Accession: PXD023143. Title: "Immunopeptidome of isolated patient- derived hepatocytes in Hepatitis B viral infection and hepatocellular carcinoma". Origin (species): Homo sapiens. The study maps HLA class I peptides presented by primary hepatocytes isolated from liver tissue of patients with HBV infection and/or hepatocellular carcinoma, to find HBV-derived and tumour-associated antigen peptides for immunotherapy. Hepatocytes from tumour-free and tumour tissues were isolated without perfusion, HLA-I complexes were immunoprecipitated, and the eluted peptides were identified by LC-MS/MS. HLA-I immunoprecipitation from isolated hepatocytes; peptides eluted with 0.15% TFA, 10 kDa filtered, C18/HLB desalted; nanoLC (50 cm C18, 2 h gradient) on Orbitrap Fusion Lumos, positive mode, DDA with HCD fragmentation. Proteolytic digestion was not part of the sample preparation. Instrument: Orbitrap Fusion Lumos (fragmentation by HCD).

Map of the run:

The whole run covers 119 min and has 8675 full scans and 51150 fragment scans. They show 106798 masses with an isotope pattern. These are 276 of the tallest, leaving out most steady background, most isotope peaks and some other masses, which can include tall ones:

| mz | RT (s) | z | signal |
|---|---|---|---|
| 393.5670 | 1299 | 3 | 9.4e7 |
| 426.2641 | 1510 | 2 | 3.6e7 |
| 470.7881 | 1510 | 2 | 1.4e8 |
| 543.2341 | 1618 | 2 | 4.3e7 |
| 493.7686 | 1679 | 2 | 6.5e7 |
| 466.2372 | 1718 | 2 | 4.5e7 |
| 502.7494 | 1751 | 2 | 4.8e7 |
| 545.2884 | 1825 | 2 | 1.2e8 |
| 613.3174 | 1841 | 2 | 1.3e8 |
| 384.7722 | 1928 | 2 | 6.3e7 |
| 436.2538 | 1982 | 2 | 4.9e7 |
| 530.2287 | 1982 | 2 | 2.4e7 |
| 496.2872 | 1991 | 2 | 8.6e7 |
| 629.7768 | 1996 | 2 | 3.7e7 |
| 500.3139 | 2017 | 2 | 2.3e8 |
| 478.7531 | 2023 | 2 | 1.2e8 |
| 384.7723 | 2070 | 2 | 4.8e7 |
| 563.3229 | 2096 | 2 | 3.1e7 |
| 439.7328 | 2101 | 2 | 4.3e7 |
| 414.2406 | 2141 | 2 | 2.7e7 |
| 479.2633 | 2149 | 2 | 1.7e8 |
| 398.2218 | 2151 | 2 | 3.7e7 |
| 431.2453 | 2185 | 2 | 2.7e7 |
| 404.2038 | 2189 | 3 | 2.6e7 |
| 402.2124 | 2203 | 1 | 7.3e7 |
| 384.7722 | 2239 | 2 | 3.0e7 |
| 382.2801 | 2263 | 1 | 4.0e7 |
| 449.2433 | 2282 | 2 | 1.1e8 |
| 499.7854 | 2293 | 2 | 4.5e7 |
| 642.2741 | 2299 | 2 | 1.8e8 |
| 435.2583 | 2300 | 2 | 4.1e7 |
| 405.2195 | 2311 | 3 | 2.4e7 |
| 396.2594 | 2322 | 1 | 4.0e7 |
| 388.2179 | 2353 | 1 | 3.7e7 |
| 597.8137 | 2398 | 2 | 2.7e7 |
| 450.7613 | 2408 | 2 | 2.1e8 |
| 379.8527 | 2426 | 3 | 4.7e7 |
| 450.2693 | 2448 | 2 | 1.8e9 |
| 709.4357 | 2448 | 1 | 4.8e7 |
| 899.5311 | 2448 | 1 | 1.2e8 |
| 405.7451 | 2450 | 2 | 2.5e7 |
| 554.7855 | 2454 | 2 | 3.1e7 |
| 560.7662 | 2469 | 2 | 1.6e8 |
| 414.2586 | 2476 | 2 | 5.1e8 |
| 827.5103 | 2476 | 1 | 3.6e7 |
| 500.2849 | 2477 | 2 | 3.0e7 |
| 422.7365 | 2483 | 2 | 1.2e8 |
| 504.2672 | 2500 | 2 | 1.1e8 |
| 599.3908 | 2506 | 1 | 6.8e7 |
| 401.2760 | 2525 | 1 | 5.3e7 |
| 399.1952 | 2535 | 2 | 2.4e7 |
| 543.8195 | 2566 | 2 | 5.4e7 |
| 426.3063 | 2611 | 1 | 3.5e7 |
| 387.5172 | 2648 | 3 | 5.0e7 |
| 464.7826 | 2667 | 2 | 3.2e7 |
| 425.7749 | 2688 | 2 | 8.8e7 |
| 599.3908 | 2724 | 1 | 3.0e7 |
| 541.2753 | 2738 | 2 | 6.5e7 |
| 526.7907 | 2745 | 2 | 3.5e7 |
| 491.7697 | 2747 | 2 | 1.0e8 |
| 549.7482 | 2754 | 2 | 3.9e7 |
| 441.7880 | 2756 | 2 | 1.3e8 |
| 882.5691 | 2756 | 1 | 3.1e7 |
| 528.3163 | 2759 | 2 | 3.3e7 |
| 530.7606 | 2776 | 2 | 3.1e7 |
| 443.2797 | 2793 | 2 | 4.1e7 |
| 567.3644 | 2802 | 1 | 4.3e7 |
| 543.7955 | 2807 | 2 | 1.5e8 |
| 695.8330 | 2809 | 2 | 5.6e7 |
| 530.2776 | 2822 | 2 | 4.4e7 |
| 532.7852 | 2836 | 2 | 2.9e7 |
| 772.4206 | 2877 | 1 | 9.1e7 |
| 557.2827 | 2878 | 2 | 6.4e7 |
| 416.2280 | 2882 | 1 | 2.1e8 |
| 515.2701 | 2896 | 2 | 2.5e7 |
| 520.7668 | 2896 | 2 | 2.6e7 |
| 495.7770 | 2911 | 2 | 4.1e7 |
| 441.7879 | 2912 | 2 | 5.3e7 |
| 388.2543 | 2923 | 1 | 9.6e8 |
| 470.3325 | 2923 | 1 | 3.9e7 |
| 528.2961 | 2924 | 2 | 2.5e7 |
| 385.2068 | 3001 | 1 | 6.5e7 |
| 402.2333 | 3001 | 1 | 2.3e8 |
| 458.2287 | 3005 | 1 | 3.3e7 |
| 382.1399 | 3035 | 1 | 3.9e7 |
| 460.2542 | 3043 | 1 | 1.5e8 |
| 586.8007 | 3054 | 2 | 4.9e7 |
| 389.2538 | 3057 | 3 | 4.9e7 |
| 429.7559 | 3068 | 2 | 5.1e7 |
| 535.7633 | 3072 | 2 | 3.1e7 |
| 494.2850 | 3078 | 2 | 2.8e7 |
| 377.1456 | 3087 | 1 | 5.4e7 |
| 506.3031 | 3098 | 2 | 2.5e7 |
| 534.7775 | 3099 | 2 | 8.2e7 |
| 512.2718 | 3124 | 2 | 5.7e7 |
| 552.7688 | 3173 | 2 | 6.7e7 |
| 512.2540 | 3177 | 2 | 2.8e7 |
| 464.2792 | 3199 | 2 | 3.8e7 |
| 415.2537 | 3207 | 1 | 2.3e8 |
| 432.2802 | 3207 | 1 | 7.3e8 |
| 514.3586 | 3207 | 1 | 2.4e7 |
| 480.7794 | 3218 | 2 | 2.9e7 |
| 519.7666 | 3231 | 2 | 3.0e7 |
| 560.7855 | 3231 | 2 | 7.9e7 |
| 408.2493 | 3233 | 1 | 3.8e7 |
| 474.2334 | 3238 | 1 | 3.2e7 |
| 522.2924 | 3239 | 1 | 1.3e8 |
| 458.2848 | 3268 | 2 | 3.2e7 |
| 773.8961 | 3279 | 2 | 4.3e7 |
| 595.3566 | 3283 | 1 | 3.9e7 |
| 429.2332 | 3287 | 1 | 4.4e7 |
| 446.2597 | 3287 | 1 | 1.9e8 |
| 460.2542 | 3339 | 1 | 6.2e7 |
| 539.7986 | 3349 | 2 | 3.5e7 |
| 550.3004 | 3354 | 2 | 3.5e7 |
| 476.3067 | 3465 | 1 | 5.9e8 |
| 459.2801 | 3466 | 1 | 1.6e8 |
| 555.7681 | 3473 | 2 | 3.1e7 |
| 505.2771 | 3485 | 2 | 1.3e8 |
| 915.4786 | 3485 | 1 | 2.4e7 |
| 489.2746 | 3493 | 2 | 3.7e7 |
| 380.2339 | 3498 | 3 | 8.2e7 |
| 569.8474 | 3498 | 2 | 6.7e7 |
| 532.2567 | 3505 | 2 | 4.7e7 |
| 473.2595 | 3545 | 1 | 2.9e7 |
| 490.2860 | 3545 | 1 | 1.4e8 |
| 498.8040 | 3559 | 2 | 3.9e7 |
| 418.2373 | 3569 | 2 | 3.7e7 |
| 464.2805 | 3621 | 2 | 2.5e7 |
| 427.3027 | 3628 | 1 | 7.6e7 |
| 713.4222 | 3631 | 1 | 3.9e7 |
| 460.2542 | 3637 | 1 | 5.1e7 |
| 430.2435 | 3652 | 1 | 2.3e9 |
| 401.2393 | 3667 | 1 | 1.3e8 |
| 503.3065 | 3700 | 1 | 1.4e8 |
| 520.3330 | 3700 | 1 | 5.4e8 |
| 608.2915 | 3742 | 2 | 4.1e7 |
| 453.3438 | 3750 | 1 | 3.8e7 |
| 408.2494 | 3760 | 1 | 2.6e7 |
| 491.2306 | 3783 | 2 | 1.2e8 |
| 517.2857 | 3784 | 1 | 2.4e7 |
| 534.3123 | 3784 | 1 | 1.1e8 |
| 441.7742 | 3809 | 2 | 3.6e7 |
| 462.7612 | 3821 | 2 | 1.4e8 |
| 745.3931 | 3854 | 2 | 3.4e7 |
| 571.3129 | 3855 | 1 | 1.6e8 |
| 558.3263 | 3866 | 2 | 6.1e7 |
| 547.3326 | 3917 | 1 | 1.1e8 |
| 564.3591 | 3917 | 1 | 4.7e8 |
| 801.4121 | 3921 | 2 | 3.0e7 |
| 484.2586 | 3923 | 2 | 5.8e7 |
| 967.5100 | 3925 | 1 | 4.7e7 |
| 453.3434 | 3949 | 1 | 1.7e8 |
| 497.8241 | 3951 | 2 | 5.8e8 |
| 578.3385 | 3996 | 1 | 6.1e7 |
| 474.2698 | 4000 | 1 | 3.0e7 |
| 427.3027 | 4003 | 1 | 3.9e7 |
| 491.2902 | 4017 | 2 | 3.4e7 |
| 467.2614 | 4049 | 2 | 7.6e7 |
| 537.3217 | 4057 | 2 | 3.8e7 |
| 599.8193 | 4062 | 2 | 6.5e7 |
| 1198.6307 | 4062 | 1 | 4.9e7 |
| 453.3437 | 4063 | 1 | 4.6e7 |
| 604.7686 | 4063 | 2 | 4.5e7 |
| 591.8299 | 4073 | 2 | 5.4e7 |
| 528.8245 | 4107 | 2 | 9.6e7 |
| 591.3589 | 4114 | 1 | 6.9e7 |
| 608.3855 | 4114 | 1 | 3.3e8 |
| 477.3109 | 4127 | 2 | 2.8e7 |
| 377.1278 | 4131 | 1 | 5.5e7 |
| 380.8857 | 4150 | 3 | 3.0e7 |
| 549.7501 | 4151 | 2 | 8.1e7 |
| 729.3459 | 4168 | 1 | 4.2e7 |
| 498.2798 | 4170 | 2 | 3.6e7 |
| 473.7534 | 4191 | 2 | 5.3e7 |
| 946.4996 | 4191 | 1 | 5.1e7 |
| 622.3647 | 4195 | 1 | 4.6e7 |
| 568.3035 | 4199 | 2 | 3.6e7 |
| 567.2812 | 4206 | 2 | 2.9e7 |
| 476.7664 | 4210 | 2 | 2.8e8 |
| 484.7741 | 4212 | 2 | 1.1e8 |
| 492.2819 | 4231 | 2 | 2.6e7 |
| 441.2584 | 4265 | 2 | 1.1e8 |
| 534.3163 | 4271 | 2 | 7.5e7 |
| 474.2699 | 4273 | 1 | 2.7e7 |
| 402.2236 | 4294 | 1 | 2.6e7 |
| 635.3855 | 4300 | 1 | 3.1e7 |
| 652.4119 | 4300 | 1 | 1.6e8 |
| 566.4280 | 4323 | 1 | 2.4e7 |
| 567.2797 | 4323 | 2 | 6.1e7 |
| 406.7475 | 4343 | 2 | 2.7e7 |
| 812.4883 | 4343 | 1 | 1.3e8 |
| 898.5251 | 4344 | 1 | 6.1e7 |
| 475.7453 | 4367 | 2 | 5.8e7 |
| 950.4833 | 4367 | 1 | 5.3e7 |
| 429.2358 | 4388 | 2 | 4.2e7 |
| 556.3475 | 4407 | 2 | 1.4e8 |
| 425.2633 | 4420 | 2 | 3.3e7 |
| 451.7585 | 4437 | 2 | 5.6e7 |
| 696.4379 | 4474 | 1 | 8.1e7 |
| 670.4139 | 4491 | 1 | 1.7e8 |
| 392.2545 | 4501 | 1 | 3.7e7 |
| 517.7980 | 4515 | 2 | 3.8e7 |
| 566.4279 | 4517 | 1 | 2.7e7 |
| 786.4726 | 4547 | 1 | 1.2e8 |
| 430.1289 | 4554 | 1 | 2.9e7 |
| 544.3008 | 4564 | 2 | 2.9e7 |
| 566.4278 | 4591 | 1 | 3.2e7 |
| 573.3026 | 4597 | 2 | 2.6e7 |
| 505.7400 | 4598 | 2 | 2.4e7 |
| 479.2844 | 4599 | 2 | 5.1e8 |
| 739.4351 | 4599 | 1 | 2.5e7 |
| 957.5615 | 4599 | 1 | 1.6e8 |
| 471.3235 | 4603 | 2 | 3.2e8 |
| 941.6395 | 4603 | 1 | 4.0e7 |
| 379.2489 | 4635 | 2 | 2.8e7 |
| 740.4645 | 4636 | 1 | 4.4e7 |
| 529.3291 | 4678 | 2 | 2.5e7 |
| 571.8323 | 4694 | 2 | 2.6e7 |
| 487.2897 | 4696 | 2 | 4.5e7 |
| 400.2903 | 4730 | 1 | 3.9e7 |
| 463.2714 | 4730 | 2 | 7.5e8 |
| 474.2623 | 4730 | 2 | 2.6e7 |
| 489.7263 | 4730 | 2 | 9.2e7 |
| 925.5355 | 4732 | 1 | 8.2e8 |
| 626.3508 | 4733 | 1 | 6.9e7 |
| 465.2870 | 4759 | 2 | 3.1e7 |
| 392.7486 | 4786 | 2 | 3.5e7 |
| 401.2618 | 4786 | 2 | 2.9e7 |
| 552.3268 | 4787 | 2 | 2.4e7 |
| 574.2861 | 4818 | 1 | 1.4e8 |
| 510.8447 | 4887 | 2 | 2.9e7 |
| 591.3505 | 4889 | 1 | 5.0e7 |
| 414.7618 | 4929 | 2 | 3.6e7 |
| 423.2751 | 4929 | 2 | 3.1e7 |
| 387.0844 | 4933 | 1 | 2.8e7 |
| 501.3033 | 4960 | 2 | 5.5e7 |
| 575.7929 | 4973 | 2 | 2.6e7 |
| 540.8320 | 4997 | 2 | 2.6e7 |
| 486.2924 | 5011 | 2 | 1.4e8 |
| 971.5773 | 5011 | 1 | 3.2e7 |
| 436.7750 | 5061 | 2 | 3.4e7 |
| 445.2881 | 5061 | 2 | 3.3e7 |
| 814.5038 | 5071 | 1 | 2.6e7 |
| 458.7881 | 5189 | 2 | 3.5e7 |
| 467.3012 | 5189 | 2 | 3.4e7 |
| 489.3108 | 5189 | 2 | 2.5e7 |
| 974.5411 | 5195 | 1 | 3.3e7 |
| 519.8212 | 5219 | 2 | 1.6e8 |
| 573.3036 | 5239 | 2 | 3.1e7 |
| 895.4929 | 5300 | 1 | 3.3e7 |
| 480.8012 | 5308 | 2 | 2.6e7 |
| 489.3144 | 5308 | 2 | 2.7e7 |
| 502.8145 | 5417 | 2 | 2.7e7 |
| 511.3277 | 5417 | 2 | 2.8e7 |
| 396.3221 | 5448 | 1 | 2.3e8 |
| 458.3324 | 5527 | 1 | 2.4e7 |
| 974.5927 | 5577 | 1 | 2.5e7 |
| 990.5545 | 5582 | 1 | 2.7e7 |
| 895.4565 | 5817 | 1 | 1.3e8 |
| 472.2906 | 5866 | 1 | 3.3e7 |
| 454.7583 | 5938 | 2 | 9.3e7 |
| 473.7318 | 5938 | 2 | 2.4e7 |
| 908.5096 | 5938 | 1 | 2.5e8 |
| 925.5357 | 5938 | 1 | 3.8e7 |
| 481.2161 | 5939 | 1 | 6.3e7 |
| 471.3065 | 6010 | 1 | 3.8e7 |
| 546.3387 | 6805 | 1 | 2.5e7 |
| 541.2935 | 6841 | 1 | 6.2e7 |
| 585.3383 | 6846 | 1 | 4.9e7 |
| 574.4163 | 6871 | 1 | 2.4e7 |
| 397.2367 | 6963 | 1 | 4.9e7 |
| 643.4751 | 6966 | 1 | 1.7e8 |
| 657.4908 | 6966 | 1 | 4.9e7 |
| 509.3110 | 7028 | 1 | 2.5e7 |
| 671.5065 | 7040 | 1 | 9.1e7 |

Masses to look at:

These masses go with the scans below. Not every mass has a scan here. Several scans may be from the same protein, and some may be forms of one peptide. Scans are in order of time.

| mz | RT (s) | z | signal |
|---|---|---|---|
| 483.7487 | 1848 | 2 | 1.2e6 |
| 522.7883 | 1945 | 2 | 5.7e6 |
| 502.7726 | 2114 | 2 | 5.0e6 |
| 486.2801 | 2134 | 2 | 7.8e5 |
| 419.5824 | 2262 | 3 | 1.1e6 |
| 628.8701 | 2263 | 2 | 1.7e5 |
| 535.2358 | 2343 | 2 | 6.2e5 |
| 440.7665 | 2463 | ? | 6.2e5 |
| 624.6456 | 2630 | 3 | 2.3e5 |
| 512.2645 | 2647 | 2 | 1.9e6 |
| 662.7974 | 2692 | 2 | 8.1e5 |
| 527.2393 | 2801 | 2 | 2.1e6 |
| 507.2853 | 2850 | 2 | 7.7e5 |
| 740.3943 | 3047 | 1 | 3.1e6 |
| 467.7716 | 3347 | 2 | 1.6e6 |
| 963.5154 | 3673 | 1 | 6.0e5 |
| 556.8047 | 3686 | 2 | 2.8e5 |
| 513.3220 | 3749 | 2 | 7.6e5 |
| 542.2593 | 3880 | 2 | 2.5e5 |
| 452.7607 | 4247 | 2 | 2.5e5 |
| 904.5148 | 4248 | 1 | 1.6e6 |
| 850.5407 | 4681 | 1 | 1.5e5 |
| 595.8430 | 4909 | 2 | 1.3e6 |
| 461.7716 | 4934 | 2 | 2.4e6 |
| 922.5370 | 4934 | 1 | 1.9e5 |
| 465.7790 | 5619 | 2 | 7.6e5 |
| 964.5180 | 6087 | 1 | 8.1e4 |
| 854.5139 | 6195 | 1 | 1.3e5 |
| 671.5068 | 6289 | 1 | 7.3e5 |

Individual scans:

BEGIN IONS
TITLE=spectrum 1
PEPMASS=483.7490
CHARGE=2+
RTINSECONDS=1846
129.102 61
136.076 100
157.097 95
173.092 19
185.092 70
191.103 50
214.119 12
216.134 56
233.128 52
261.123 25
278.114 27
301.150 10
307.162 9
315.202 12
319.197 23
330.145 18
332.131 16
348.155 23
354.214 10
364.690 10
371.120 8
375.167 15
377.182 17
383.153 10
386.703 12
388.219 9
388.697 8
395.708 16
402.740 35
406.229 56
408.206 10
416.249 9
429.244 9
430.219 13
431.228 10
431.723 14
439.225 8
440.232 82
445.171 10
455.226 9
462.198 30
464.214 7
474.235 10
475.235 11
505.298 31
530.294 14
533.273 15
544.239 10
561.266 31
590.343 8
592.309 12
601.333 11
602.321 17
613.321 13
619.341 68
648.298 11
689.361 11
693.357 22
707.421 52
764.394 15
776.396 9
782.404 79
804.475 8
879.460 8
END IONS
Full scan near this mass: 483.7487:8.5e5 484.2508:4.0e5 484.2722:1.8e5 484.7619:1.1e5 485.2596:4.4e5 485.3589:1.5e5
Peptide call: SPYNVSKTA
Assignment confidence: 0.99
From: Putative dehydrogenase/reductase SDR family member 4-like 1 (DHRS4L1, P0CG22) (or a close relative)
Matched peaks: 191.103 is y2, 319.197 is y3, 406.229 is y4, 505.298 is y5, 619.341 is y6, 782.404 is y7, 879.460 is y8, 440.232 is y8 2+, 185.092 is b2, 348.155 is b3, 462.198 is b4, 561.266 is b5, 648.298 is b6, 776.396 is b7, 388.697 is b7 2+, 439.225 is b8 2+, 173.092 is y2-H2O, 388.219 is y4-H2O, 601.333 is y6-H2O, 764.394 is y7-H2O, 431.228 is y8-H2O 2+, 431.723 is y8-NH3 2+, 330.145 is b3-H2O, 445.171 is b4-NH3, 544.239 is b5-NH3, 430.219 is b8-H2O 2+, 157.097 is a2, 533.273 is a5, 475.235 is p-NH3 2+, 214.119 is internal NV, 216.134 is internal SK, 233.128 is internal PY-CO, 261.123 is internal PY, 278.114 is internal YN, 301.150 is internal NVS, 315.202 is internal VSK, 375.167 is internal PYN, 377.182 is internal YNV, 416.249 is internal VSKT, 429.244 is internal NVSK, 464.214 is internal YNVS, 474.235 is internal PYNV, 689.361 is internal PYNVSK, 136.076 is immonium Y

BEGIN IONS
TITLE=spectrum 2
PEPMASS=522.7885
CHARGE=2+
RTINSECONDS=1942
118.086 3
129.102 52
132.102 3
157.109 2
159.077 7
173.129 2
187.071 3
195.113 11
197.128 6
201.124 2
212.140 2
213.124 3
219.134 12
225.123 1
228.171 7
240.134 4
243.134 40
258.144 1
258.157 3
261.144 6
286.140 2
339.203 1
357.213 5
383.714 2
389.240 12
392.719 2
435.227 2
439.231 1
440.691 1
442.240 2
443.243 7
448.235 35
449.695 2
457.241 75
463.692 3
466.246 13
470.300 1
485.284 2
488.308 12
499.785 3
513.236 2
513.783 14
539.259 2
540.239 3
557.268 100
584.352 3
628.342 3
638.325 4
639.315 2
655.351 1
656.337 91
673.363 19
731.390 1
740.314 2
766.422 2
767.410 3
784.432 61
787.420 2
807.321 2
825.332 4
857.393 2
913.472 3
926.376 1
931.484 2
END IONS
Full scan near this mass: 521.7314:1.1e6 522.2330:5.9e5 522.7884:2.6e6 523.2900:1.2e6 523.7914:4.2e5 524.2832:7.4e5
Peptide call: RTPSDVKEL
Assignment confidence: 0.99
From: Acidic leucine-rich nuclear phosphoprotein 32 family member A (ANP32A, P39687) (or a close relative)
Matched peaks: 132.102 is y1, 261.144 is y2, 389.240 is y3, 488.308 is y4, 787.420 is y7, 258.157 is b2, 442.240 is b4, 557.268 is b5, 656.337 is b6, 784.432 is b7, 392.719 is b7 2+, 913.472 is b8, 457.241 is b8 2+, 243.134 is y2-H2O, 470.300 is y4-H2O, 539.259 is b5-H2O, 540.239 is b5-NH3, 638.325 is b6-H2O, 639.315 is b6-NH3, 766.422 is b7-H2O, 767.410 is b7-NH3, 383.714 is b7-H2O 2+, 448.235 is b8-H2O 2+, 628.342 is a6, 513.783 is p-H2O 2+, 228.171 is internal VK, 240.134 is internal KE-H2O, 258.144 is internal KE, 286.140 is internal TPS, 339.203 is internal VKE-H2O, 357.213 is internal VKE

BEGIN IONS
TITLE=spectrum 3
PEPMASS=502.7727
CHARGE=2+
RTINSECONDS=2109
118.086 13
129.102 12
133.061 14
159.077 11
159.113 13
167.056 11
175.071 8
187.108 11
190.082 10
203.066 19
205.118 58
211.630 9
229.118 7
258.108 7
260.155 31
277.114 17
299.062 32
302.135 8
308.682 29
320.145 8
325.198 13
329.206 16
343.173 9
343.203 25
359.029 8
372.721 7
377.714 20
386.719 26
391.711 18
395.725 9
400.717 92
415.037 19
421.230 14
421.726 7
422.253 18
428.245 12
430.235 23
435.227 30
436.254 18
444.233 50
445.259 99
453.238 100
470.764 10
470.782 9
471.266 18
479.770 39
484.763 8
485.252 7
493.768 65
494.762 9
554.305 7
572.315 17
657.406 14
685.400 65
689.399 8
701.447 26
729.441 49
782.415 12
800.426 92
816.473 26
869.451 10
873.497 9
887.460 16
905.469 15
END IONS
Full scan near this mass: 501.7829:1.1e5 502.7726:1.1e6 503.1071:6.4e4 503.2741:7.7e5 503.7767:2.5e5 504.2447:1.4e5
Peptide call: DARKTLDSV
Assignment confidence: 0.99
From: Prelamin-A/C (LMNA, P02545)
Matched peaks: 118.086 is y1, 205.118 is y2, 320.145 is y3, 445.259 is y8 2+, 343.173 is b3, 471.266 is b4, 572.315 is b5, 685.400 is b6, 343.203 is b6 2+, 800.426 is b7, 400.717 is b7 2+, 887.460 is b8, 444.233 is b8 2+, 187.108 is y2-H2O, 302.135 is y3-H2O, 436.254 is y8-H2O 2+, 554.305 is b5-H2O, 782.415 is b7-H2O, 391.711 is b7-H2O 2+, 869.451 is b8-H2O, 435.227 is b8-H2O 2+, 159.077 is a2, 657.406 is a6, 493.768 is p-H2O 2+, 175.071 is internal DS-CO, 203.066 is internal DS, 229.118 is internal LD
Probably co-isolated: RPAPPPISGGG/2 at m/z 503.28, with 133.061 is y2, 190.082 is y3, 277.114 is y4, 325.198 is b3, 422.253 is b4, 729.441 is b7, 816.473 is b8, 873.497 is b9

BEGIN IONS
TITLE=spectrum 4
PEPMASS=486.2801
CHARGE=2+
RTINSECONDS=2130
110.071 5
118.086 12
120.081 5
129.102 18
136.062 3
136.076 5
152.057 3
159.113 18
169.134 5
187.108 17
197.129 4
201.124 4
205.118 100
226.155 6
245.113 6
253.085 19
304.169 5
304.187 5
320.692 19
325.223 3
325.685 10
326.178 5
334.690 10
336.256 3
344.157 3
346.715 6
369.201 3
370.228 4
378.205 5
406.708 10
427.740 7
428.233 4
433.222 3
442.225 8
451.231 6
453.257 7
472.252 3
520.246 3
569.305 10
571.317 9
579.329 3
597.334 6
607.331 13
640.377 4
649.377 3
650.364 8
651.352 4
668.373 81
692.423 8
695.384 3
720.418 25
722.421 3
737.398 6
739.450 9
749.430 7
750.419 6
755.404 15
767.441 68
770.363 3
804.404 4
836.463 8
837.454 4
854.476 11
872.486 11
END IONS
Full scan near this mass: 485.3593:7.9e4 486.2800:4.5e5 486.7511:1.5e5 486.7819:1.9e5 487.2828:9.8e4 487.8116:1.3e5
Peptide call: VPKGNTAVSV
Assignment confidence: 0.99
From: Secretory carrier-associated membrane protein 3 (SCAMP3, O14828)
Matched peaks: 118.086 is y1, 205.118 is y2, 304.187 is y3, 872.486 is y9, 197.129 is b2, 325.223 is b3, 597.334 is b6, 668.373 is b7, 334.690 is b7 2+, 767.441 is b8, 854.476 is b9, 427.740 is b9 2+, 187.108 is y2-H2O, 428.233 is y9-NH3 2+, 579.329 is b6-H2O, 650.364 is b7-H2O, 651.352 is b7-NH3, 325.685 is b7-H2O 2+, 326.178 is b7-NH3 2+, 749.430 is b8-H2O, 750.419 is b8-NH3, 836.463 is b9-H2O, 837.454 is b9-NH3, 169.134 is a2, 640.377 is a7, 739.450 is a8, 226.155 is internal PK, 344.157 is internal GNTA, 569.305 is internal PKGNTA

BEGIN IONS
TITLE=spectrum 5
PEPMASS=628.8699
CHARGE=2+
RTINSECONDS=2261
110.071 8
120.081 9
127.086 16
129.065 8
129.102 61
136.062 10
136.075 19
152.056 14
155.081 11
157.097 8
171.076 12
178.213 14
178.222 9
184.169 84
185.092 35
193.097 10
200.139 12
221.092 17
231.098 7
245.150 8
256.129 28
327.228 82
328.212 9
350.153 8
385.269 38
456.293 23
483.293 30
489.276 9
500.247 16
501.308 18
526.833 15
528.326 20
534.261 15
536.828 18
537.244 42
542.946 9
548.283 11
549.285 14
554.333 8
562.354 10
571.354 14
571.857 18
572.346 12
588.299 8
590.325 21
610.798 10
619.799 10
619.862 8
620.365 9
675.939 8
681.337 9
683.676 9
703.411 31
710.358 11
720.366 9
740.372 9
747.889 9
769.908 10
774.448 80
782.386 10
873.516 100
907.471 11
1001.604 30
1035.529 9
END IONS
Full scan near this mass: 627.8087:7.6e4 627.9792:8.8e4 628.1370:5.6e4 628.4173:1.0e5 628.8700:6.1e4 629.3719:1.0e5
Peptide call: [Acetyl]-AAAKVALTKRAD
Assignment confidence: 0.99
From: Electrogenic aspartate/glutamate antiporter SLC25A13, mitochondrial (SLC25A13, Q9UJS0)
Matched peaks: 489.276 is y4, 590.325 is y5, 703.411 is y6, 774.448 is y7, 873.516 is y8, 1001.604 is y9, 501.308 is y9 2+, 536.828 is y10 2+, 572.346 is y11 2+, 185.092 is b2, 256.129 is b3, 483.293 is b5, 554.333 is b6, 526.833 is b10 2+, 562.354 is b11 2+, 157.097 is a2, 619.862 is p-H2O 2+, 620.365 is p-H2O 2+ M+1

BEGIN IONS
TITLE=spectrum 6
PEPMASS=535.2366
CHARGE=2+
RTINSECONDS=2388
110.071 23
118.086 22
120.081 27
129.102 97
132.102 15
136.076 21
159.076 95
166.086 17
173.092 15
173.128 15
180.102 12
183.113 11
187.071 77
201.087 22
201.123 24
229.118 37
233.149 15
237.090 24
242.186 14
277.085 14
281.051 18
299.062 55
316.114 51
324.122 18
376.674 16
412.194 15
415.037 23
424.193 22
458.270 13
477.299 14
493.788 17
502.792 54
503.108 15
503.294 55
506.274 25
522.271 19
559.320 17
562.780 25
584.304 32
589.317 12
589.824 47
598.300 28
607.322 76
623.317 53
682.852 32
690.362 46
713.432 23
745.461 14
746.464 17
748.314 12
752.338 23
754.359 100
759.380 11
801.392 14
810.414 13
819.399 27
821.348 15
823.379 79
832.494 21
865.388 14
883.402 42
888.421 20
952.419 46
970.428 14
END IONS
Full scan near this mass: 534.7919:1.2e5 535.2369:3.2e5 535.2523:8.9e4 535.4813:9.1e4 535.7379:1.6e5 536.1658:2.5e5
Peptide call: DAEM[Oxidation]TTRMV
Assignment confidence: 0.90
Runners-up: DAEMTTRM[Oxidation]V (confidence 0.05)
From: Proteasome subunit beta type-10 (PSMB10, P40306)
Matched peaks for the leading candidate: 118.086 is y1, 506.274 is y4, 607.322 is y5, 754.359 is y6, 883.402 is y7, 187.071 is b2, 316.114 is b3, 821.348 is b7, 589.317 is y5-H2O, 690.362 is y6-CH4SO, 819.399 is y7-CH4SO, 865.388 is y7-H2O, 159.076 is a2

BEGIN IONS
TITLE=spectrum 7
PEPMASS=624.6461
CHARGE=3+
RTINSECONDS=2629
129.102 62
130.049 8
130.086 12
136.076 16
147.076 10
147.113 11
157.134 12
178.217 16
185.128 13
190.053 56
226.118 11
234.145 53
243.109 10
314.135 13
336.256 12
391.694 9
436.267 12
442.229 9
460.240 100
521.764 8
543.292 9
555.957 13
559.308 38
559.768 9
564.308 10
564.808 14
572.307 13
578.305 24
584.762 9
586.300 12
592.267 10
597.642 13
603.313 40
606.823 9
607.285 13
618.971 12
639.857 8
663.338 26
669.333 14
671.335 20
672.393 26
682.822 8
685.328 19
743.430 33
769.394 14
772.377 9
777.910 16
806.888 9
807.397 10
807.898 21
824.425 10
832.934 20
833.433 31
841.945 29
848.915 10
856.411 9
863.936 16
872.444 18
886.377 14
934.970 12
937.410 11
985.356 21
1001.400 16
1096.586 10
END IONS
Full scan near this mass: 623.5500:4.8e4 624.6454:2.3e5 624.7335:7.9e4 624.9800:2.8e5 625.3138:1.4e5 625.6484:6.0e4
Peptide call: [Acetyl]-M[Oxidation]QNYKYDKAIVPESK
Assignment confidence: 0.99
From: Phospholipid phosphatase 3 (PLPP3, O14495)
Matched peaks: 147.113 is y1, 234.145 is y2, 460.240 is y4, 559.308 is y5, 672.393 is y6, 743.430 is y7, 436.267 is y8 2+, 777.910 is y13 2+, 841.945 is y14 2+, 190.053 is b1, 886.377 is b6, 1001.400 is b7, 129.102 is y1-H2O, 130.086 is y1-NH3, 442.229 is y4-H2O, 769.394 is y13-NH3 2+, 832.934 is y14-H2O 2+, 833.433 is y14-NH3 2+, 937.410 is b7-CH4SO, 603.313 is p-CH4SO 3+, 618.971 is p-NH3 3+, 157.134 is internal AI-CO, 185.128 is internal AI, 243.109 is internal QN, 314.135 is internal PES, 136.076 is immonium Y

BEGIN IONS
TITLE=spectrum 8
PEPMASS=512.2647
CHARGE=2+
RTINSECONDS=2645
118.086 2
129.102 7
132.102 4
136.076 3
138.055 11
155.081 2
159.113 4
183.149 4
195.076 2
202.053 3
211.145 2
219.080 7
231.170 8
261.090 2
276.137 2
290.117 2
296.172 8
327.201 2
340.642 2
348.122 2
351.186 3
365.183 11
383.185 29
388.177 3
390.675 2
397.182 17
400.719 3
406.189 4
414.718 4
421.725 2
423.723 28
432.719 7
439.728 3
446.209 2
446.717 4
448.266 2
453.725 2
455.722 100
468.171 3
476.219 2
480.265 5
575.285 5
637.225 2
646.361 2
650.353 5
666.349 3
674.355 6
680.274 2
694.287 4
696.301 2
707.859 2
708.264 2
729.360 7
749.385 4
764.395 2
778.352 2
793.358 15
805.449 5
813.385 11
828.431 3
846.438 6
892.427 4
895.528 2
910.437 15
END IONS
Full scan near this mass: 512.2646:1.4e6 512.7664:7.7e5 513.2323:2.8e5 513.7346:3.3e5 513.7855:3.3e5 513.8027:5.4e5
Peptide call: M[Oxidation]AAVSMSVVL
Assignment confidence: 0.85
From: NADH dehydrogenase [ubiquinone] iron-sulfur protein 4, mitochondrial (NDUFS4, O43181)
Matched peaks: 132.102 is y1, 231.170 is y2, 805.449 is y8, 219.080 is b2, 290.117 is b3, 476.219 is b5, 694.287 is b7, 793.358 is b8, 892.427 is b9, 155.081 is b2-CH4SO, 729.360 is b8-CH4SO, 828.431 is b9-CH4SO, 480.265 is p-CH4SO 2+

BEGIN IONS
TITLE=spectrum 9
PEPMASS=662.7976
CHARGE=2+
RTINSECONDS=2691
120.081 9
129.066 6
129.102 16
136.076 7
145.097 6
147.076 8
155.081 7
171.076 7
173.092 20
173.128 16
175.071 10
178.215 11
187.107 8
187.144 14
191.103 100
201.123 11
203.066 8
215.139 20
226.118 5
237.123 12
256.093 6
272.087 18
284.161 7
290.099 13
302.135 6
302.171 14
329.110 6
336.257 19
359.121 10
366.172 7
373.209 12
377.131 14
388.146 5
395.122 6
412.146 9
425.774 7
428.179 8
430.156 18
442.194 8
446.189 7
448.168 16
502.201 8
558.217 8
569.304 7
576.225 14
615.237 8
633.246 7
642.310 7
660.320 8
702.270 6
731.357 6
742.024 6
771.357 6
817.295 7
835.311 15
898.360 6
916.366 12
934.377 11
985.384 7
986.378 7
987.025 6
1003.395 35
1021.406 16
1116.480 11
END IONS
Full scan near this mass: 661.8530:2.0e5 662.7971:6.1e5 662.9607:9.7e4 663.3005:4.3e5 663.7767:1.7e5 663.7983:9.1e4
Peptide call: unidentified

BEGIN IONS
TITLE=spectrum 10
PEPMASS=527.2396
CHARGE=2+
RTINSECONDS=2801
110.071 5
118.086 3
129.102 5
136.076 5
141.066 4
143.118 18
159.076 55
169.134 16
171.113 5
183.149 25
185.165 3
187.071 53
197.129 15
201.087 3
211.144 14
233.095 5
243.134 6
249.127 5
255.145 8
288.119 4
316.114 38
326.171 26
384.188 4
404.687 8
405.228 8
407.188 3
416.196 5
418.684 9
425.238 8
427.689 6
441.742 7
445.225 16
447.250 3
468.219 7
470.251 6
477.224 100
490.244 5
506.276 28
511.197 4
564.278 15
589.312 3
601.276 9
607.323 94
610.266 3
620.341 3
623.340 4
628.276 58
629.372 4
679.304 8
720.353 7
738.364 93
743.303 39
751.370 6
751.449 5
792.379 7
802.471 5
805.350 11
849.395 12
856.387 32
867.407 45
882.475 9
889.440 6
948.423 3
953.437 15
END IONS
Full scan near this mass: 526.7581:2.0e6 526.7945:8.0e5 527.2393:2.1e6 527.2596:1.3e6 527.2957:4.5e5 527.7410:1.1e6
Compared with scan 6, the neutral mass is about 15.99 Da lighter. Shared peaks include scan 6's b2, b3, y1, y4 and y5. Moved by the same mass: that scan's b7 to 805.350, y6 to 738.364, y7 to 867.407.
Peptide call: DAEMTTRMV
Assignment confidence: 0.99
From: Proteasome subunit beta type-10 (PSMB10, P40306)
Matched peaks: 118.086 is y1, 249.127 is y2, 405.228 is y3, 506.276 is y4, 607.323 is y5, 738.364 is y6, 867.407 is y7, 187.071 is b2, 316.114 is b3, 805.350 is b7, 589.312 is y5-H2O, 720.353 is y6-H2O, 849.395 is y7-H2O, 159.076 is a2, 288.119 is a3, 201.087 is internal AE, 233.095 is internal MT, 490.244 is internal MTTR
Probably co-isolated: VPLDPM[Oxidation]EHV/2 at m/z 526.76, with 197.129 is b2, 255.145 is y2, 384.188 is y3, 425.238 is b4, 628.276 is y5, 743.303 is y6, 856.387 is y7, 953.437 is y8

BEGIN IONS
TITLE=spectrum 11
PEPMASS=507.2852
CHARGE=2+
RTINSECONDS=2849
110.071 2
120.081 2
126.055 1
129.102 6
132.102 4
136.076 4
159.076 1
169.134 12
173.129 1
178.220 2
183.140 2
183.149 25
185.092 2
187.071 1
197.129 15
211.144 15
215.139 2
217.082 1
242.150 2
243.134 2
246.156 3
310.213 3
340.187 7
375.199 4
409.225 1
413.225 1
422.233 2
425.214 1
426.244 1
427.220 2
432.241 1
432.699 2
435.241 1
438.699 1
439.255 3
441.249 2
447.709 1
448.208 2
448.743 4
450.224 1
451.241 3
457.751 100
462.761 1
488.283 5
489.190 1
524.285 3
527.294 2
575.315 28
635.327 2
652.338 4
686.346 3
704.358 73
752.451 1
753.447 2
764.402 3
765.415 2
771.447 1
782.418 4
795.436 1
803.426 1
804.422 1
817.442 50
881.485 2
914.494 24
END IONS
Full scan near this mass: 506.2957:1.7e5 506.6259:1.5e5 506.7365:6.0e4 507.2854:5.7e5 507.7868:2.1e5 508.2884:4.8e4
Peptide call: VPIESIERA
Assignment confidence: 0.99
From: Endonuclease G, mitochondrial (ENDOG, Q14249)
Matched peaks: 246.156 is y2, 375.199 is y3, 488.283 is y4, 575.315 is y5, 704.358 is y6, 817.442 is y7, 409.225 is y7 2+, 914.494 is y8, 457.751 is y8 2+, 197.129 is b2, 310.213 is b3, 439.255 is b4, 462.761 is b8 2+, 686.346 is y6-H2O, 448.743 is y8-H2O 2+, 169.134 is a2, 183.149 is internal PI-CO, 211.144 is internal PI, 215.139 is internal IE-CO, 217.082 is internal ES, 243.134 is internal IE, 340.187 is internal PIE, 427.220 is internal PIES

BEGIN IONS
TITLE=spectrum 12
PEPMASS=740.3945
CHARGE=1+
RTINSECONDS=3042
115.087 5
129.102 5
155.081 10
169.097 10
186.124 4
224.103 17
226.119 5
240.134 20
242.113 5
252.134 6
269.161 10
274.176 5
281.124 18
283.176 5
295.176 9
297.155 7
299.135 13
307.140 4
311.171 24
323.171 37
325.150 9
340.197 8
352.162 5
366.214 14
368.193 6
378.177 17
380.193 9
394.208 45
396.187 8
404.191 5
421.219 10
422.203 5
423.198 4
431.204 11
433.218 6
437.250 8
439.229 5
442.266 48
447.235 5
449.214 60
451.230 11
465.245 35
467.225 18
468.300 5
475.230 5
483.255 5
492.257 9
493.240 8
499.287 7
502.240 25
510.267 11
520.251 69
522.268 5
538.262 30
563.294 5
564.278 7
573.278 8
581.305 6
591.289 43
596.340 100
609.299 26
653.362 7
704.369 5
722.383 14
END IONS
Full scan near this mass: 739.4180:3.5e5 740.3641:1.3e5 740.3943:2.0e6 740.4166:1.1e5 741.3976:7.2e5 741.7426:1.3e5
Peptide call: SGPGPAAAL
Assignment confidence: 0.85
Runners-up: PGSGPAAAL (confidence 0.15)
From: Hypermethylated in cancer 1 protein (HIC1, Q14526)
Matched peaks for the leading candidate: 274.176 is y3, 442.266 is y5, 499.287 is y6, 596.340 is y7, 653.362 is y8, 242.113 is b3, 299.135 is b4, 396.187 is b5, 467.225 is b6, 538.262 is b7, 609.299 is b8, 281.124 is b4-H2O, 378.177 is b5-H2O, 449.214 is b6-H2O, 520.251 is b7-H2O, 591.289 is b8-H2O, 368.193 is a5, 439.229 is a6, 510.267 is a7, 581.305 is a8, 722.383 is p-H2O, 155.081 is internal GP, 169.097 is internal PA, 226.119 is internal GPA, 240.134 is internal PAA, 252.134 is internal PGP, 297.155 is internal GPAA, 311.171 is internal PAAA, 323.171 is internal PGPA, 394.208 is internal PGPAA, 465.245 is internal PGPAAA

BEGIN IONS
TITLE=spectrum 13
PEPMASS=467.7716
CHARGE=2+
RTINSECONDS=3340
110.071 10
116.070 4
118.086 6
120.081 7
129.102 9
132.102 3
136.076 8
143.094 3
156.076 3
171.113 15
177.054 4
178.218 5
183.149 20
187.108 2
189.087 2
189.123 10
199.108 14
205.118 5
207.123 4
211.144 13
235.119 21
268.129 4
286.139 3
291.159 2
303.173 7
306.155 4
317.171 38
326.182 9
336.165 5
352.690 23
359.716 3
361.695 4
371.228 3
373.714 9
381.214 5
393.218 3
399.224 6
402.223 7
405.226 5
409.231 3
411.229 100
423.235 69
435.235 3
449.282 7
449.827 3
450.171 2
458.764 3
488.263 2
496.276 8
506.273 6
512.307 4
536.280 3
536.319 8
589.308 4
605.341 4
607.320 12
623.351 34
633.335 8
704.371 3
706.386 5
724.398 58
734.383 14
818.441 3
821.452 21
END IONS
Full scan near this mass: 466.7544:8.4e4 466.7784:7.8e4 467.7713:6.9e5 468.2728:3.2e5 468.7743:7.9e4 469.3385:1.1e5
Peptide call: LPTSLPHAV
Assignment confidence: 0.50
Runners-up: IPTSLPHAV (confidence 0.50)
From: Cytochrome P450 2C9 (CYP2C9, P11712) (or a close relative)
Matched peaks for the leading candidate: 118.086 is y1, 189.123 is y2, 326.182 is y3, 423.235 is y4, 536.319 is y5, 623.351 is y6, 724.398 is y7, 821.452 is y8, 411.229 is y8 2+, 211.144 is b2, 399.224 is b4, 512.307 is b5, 373.714 is b7 2+, 409.231 is b8 2+, 171.113 is y2-H2O, 405.226 is y4-H2O, 605.341 is y6-H2O, 303.173 is y6-H2O 2+, 706.386 is y7-H2O, 402.223 is y8-H2O 2+, 381.214 is b4-H2O, 183.149 is a2, 371.228 is a4, 458.764 is p-H2O 2+, 189.087 is internal TS, 199.108 is internal PT, 207.123 is internal PH-CO, 235.119 is internal PH, 268.129 is internal PTS-H2O, 286.139 is internal PTS, 306.155 is internal PHA, 435.235 is internal SLPH, 496.276 is internal PTSLP, 633.335 is internal PTSLPH, 110.071 is immonium H

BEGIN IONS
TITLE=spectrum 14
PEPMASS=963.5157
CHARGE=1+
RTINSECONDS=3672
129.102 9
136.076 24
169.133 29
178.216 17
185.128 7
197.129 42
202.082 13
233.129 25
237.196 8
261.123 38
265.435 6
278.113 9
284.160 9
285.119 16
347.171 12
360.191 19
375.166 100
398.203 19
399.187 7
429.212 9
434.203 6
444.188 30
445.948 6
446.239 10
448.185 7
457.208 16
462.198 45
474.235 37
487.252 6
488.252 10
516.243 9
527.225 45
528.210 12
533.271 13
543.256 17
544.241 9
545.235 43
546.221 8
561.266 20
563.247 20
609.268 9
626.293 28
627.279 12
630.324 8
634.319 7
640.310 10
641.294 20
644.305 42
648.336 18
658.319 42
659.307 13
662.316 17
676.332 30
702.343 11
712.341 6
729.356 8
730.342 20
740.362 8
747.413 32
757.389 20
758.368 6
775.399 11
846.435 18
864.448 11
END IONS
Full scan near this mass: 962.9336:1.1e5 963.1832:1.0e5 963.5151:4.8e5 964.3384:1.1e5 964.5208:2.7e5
Peptide call: VPYNSTLAV
Assignment confidence: 0.98
From: Lysophosphatidic acid receptor 5 (LPAR5, Q9H1C0)
Matched peaks: 864.448 is y8, 197.129 is b2, 360.191 is b3, 474.235 is b4, 561.266 is b5, 662.316 is b6, 775.399 is b7, 846.435 is b8, 457.208 is b4-NH3, 543.256 is b5-H2O, 544.241 is b5-NH3, 644.305 is b6-H2O, 757.389 is b7-H2O, 758.368 is b7-NH3, 169.133 is a2, 446.239 is a4, 533.271 is a5, 634.319 is a6, 375.166 is internal PYN, 462.198 is internal PYNS, 563.247 is internal PYNST, 676.332 is internal PYNSTL, 136.076 is immonium Y

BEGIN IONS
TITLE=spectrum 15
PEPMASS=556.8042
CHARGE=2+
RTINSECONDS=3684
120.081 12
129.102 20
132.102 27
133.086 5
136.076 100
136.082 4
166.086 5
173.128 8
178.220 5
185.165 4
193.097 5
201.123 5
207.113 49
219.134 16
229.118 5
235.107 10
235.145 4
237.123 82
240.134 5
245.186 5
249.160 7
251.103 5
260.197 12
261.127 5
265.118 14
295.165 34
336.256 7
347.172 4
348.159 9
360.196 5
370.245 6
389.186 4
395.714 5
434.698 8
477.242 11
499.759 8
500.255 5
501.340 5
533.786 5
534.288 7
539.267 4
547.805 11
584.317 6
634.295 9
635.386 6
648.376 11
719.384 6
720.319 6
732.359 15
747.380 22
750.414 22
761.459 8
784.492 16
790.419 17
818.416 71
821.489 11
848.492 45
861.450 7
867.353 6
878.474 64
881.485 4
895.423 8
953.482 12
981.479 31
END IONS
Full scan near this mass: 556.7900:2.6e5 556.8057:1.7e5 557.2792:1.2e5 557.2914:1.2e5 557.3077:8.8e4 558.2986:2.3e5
Peptide call: TYSIM[Oxidation]IQKI
Assignment confidence: 0.99
From: Transient receptor potential cation channel subfamily V member 4 (TRPV4, Q9HBA0)
Matched peaks: 132.102 is y1, 260.197 is y2, 501.340 is y4, 648.376 is y5, 761.459 is y6, 848.492 is y7, 265.118 is b2, 370.245 is y3-H2O, 784.492 is y7-CH4SO, 237.123 is a2, 547.805 is p-H2O 2+, 348.159 is internal SIM[Oxidation], 389.186 is internal M[Oxidation]IQ, 136.076 is immonium Y
Probably co-isolated: AYQDRLAYL/2 at m/z 556.79, with 235.107 is b2, 295.165 is y2, 634.295 is b5, 635.386 is y5, 747.380 is b6, 750.414 is y6, 818.416 is b7, 878.474 is y7, 981.479 is b8

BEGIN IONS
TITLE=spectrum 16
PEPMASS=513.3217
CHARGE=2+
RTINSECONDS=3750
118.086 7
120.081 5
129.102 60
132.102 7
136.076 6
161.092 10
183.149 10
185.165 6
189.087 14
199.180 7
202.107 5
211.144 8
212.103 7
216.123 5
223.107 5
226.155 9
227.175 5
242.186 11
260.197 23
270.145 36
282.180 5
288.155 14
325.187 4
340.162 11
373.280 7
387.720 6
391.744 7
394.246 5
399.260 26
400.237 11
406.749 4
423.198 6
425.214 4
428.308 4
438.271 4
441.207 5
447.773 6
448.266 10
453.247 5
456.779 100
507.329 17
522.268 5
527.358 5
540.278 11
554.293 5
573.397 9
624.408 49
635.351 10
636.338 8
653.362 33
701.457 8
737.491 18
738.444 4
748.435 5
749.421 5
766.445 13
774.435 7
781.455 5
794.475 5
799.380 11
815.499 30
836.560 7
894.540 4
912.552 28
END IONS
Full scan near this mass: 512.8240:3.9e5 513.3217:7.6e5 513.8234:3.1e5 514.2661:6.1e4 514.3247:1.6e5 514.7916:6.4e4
Peptide call: LPNQTVLKI
Assignment confidence: 0.99
From: TBC1 domain family member 30 (TBC1D30, Q9Y2I9)
Matched peaks: 132.102 is y1, 260.197 is y2, 373.280 is y3, 573.397 is y5, 701.457 is y6, 815.499 is y7, 912.552 is y8, 456.779 is y8 2+, 211.144 is b2, 325.187 is b3, 453.247 is b4, 554.293 is b5, 653.362 is b6, 766.445 is b7, 894.540 is b8, 447.773 is b8 2+, 242.186 is y2-H2O, 448.266 is y8-NH3 2+, 635.351 is b6-H2O, 636.338 is b6-NH3, 748.435 is b7-H2O, 749.421 is b7-NH3, 183.149 is a2, 212.103 is internal PN, 340.162 is internal PNQ, 441.207 is internal PNQT, 540.278 is internal PNQTV
Probably co-isolated: TSVLPKPALV/2 at m/z 512.82, with 118.086 is y1, 189.087 is b2, 288.155 is b3, 399.260 is y4, 527.358 is y5, 624.408 is y6, 737.491 is y7, 794.475 is b8, 836.560 is y8

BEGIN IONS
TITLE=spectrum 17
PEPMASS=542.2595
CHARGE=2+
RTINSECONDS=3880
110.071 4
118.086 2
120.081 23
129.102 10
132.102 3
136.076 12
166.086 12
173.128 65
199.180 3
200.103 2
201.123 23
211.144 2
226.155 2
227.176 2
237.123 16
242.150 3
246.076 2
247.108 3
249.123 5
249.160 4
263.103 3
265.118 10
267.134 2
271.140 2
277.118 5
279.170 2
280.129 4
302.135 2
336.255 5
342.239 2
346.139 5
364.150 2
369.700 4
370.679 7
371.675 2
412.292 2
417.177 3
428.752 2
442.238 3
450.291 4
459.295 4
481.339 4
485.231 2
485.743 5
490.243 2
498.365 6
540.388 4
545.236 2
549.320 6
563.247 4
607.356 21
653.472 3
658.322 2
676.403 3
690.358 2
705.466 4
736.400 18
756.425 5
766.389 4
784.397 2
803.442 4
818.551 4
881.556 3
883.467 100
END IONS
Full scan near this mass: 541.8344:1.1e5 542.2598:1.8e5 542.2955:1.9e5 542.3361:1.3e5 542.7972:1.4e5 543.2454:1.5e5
Peptide call: EYAAQLQNF
Assignment confidence: 0.98
From: Formin-binding protein 1-like (FNBP1L, Q5T0N5)
Matched peaks: 166.086 is y1, 280.129 is y2, 364.150 is b3, 563.247 is b5, 263.103 is y2-NH3, 346.139 is b3-H2O, 417.177 is b4-H2O, 545.236 is b5-H2O, 658.322 is b6-H2O, 265.118 is a2, 120.081 is immonium F, 136.076 is immonium Y
Probably co-isolated: TVFEGRIYV/2 at m/z 542.30, with 118.086 is y1, 201.123 is b2, 607.356 is y5, 690.358 is b6, 736.400 is y6, 803.442 is b7, 883.467 is y7

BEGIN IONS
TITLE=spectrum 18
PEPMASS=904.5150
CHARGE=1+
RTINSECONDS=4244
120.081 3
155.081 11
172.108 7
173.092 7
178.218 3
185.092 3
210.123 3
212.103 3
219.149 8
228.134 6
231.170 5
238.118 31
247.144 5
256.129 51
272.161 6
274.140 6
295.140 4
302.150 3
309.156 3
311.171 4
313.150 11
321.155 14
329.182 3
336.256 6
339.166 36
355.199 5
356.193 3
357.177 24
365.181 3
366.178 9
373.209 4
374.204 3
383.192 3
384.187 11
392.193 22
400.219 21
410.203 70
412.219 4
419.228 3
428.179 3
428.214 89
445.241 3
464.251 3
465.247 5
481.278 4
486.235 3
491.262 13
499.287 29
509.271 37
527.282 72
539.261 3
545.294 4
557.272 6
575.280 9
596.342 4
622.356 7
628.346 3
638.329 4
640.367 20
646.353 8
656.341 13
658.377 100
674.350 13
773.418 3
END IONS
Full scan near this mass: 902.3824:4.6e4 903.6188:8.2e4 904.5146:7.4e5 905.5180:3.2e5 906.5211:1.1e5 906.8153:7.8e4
Peptide call: EINAFVVL
Assignment confidence: 0.90
Matched peaks: 231.170 is y2, 357.177 is b3, 428.214 is b4, 575.280 is b5, 674.350 is b6, 773.418 is b7, 410.203 is b4-H2O, 557.272 is b5-H2O, 656.341 is b6-H2O, 329.182 is a3, 400.219 is a4, 646.353 is a6, 120.081 is immonium F

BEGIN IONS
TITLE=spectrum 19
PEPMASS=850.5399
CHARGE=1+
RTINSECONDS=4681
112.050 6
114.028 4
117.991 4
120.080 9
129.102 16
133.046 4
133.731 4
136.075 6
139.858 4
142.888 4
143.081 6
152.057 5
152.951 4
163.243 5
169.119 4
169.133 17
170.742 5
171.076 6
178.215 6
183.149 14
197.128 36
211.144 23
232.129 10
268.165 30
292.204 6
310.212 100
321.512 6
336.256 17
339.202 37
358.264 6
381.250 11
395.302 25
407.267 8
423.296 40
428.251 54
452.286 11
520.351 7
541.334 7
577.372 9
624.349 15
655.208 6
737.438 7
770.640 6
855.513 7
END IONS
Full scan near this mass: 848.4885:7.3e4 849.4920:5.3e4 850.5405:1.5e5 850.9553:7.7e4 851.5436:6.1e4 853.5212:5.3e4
Peptide call: LPVLPVAAA
Assignment confidence: 0.98
From: Endonuclease G, mitochondrial (ENDOG, Q14249)
Matched peaks: 232.129 is y3, 428.251 is y5, 541.334 is y6, 211.144 is b2, 310.212 is b3, 423.296 is b4, 520.351 is b5, 143.081 is y2-H2O, 183.149 is a2, 395.302 is a4, 169.133 is internal PV-CO, 197.128 is internal PV, 268.165 is internal PVA, 339.202 is internal PVAA, 381.250 is internal LPVA, 407.267 is internal PVLP, 577.372 is internal PVLPVA

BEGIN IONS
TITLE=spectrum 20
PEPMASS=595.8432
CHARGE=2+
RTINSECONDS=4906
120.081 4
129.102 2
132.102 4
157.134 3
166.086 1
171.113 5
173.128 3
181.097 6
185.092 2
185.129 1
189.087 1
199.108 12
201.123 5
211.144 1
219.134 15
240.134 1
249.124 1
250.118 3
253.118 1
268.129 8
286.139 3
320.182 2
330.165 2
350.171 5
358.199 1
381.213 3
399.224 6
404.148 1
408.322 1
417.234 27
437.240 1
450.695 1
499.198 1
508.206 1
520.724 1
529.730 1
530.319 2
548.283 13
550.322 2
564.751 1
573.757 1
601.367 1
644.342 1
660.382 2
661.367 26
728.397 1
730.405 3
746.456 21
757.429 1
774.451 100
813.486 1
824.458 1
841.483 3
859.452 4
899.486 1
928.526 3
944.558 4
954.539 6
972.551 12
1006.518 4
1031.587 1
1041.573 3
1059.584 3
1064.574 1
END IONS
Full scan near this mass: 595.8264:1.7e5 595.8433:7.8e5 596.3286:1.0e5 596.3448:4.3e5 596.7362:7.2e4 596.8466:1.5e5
Peptide call: RYIDLLPTSL
Assignment confidence: 0.50
Runners-up: RYIDLIPTSL (confidence 0.50)
From: Cytochrome P450 2C9 (CYP2C9, P11712) (or a close relative)
Matched peaks for the leading candidate: 132.102 is y1, 219.134 is y2, 320.182 is y3, 417.234 is y4, 530.319 is y5, 548.283 is b4, 661.367 is b5, 774.451 is b6, 972.551 is b8, 1059.584 is b9, 201.123 is y2-H2O, 399.224 is y4-H2O, 644.342 is b5-NH3, 757.429 is b6-NH3, 954.539 is b8-H2O, 1041.573 is b9-H2O, 746.456 is a6, 944.558 is a8, 1031.587 is a9, 171.113 is internal PT-CO, 181.097 is internal PT-H2O, 189.087 is internal TS, 199.108 is internal PT, 211.144 is internal LP, 268.129 is internal PTS-H2O, 286.139 is internal PTS
Probably co-isolated: ALFEEELARL/2 at m/z 595.82, with 185.129 is b2, 601.367 is y5, 730.405 is y6, 859.452 is y7, 1006.518 is y8

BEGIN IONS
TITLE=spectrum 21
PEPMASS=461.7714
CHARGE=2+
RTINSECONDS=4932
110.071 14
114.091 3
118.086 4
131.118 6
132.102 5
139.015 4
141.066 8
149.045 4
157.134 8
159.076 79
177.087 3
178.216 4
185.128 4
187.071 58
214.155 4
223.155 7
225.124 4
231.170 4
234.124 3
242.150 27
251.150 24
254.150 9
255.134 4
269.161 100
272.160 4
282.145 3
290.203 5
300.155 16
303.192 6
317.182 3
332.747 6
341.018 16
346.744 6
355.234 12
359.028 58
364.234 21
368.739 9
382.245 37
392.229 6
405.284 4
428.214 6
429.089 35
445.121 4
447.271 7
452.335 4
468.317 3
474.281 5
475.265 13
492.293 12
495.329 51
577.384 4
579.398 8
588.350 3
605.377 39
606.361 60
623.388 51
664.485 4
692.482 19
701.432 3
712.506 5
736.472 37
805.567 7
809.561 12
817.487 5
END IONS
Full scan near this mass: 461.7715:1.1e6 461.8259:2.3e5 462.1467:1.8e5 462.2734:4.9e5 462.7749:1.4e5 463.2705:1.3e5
Peptide call: DALQILHI
Assignment confidence: 0.99
From: TOG array regulator of axonemal microtubules protein 1 (TOGARAM1, Q9Y4F4)
Matched peaks: 132.102 is y1, 269.161 is y2, 382.245 is y3, 495.329 is y4, 623.388 is y5, 736.472 is y6, 368.739 is y6 2+, 187.071 is b2, 300.155 is b3, 428.214 is b4, 114.091 is y1-H2O, 251.150 is y2-H2O, 364.234 is y3-H2O, 606.361 is y5-NH3, 282.145 is b3-H2O, 159.076 is a2, 272.160 is a3, 157.134 is internal AL-CO, 185.128 is internal AL, 214.155 is internal LQ-CO, 242.150 is internal LQ, 355.234 is internal LQI, 468.317 is internal LQIL, 492.293 is internal QILH, 110.071 is immonium H

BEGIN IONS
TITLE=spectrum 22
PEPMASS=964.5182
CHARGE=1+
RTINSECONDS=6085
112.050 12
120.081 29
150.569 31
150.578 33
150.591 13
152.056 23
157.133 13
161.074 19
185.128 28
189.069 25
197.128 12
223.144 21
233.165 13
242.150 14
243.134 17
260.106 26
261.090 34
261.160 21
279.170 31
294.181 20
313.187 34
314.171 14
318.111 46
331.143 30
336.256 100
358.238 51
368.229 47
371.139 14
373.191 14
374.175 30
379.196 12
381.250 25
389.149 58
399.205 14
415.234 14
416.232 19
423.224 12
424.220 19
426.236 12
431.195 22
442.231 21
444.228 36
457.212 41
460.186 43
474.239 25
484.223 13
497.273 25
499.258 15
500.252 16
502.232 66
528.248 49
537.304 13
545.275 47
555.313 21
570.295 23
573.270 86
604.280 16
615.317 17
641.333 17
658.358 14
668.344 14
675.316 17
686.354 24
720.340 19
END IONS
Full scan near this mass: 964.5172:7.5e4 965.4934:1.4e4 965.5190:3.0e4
Peptide call: ALAGMELFL
Assignment confidence: 0.90
From: Cytochrome P450 2C9 (CYP2C9, P11712)
Matched peaks: 279.170 is y2, 185.128 is b2, 313.187 is b4, 444.228 is b5, 573.270 is b6, 686.354 is b7, 261.160 is y2-H2O, 668.344 is b7-H2O, 157.133 is a2, 416.232 is a5, 545.275 is a6, 658.358 is a7, 120.081 is immonium F

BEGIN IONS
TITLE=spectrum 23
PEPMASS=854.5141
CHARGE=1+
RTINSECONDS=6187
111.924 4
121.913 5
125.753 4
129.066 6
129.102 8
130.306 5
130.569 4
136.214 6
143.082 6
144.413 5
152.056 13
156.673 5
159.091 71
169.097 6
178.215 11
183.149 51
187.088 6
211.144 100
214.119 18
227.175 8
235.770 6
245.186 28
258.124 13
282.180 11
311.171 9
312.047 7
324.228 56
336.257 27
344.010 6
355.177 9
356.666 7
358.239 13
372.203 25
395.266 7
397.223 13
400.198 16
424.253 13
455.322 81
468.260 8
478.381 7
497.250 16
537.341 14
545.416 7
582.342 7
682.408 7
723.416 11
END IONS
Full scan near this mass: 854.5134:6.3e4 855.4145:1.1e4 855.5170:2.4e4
Peptide call: AAAWPLLL
Assignment confidence: 0.90
From: Poliovirus receptor (PVR, P15151)
Matched peaks: 245.186 is y2, 455.322 is y4, 143.082 is b2, 214.119 is b3, 400.198 is b4, 497.250 is b5, 723.416 is b7, 227.175 is y2-H2O, 372.203 is a4, 324.228 is internal PLL, 355.177 is internal AWP, 397.223 is internal WPL, 468.260 is internal AWPL, 159.091 is immonium W

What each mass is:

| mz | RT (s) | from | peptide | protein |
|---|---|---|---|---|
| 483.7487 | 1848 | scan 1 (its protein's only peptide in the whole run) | SPYNVSKTA | DHRS4L1 (or a close relative) (rests on one peptide) |
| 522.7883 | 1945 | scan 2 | RTPSDVKEL | ANP32A (or a close relative) |
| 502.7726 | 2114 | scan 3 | DARKTLDSV | LMNA |
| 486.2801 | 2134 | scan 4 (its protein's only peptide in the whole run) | VPKGNTAVSV | SCAMP3 (rests on one peptide) |
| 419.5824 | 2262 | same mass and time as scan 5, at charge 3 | [Acetyl]-AAAKVALTKRAD | SLC25A13 |
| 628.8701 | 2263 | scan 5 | [Acetyl]-AAAKVALTKRAD | SLC25A13 |
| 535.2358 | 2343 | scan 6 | DAEM[Oxidation]TTRMV (site uncertain) | PSMB10 |
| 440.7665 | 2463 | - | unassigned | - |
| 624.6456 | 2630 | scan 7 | [Acetyl]-M[Oxidation]QNYKYDKAIVPESK | PLPP3 |
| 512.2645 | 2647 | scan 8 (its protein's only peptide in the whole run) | M[Oxidation]AAVSMSVVL | NDUFS4 (rests on one peptide) |
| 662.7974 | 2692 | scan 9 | unassigned | - |
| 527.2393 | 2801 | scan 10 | DAEMTTRMV | PSMB10 |
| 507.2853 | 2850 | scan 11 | VPIESIERA | ENDOG |
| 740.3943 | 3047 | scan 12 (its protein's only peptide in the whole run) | SGPGPAAAL | HIC1 (rests on one peptide) |
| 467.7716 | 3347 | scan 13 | LPTSLPHAV (I or L uncertain) | CYP2C9 (or a close relative) |
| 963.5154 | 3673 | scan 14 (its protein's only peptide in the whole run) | VPYNSTLAV | LPAR5 (rests on one peptide) |
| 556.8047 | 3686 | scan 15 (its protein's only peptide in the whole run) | TYSIM[Oxidation]IQKI | TRPV4 (rests on one peptide) |
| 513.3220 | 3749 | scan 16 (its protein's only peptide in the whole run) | LPNQTVLKI | TBC1D30 (rests on one peptide) |
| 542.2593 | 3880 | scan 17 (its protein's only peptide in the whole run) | EYAAQLQNF | FNBP1L (rests on one peptide) |
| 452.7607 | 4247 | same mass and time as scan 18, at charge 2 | EINAFVVL | - |
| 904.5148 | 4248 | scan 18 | EINAFVVL | - |
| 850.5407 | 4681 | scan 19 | LPVLPVAAA | ENDOG |
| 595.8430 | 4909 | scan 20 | RYIDLLPTSL (I or L uncertain) | CYP2C9 (or a close relative) |
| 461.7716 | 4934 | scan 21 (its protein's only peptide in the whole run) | DALQILHI | TOGARAM1 (rests on one peptide) |
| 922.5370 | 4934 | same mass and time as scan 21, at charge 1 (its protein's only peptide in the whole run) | DALQILHI | TOGARAM1 (rests on one peptide) |
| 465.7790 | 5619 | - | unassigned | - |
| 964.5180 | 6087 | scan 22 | ALAGMELFL | CYP2C9 |
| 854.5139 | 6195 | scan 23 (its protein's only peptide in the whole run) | AAAWPLLL | PVR (rests on one peptide) |
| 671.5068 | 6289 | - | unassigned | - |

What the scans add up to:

- Scans 11 and 19: 2 peptides of Endonuclease G, mitochondrial (ENDOG, Q14249). These scans cover residues 40-48 and 265-273 of its 297 residues.
- Scans 13, 20 and 22: 3 peptides of Cytochrome P450 2C9 (CYP2C9, P11712). These scans cover residues 357-370 and 439-447 of its 490 residues. 2 of the peptides could also come from a close relative.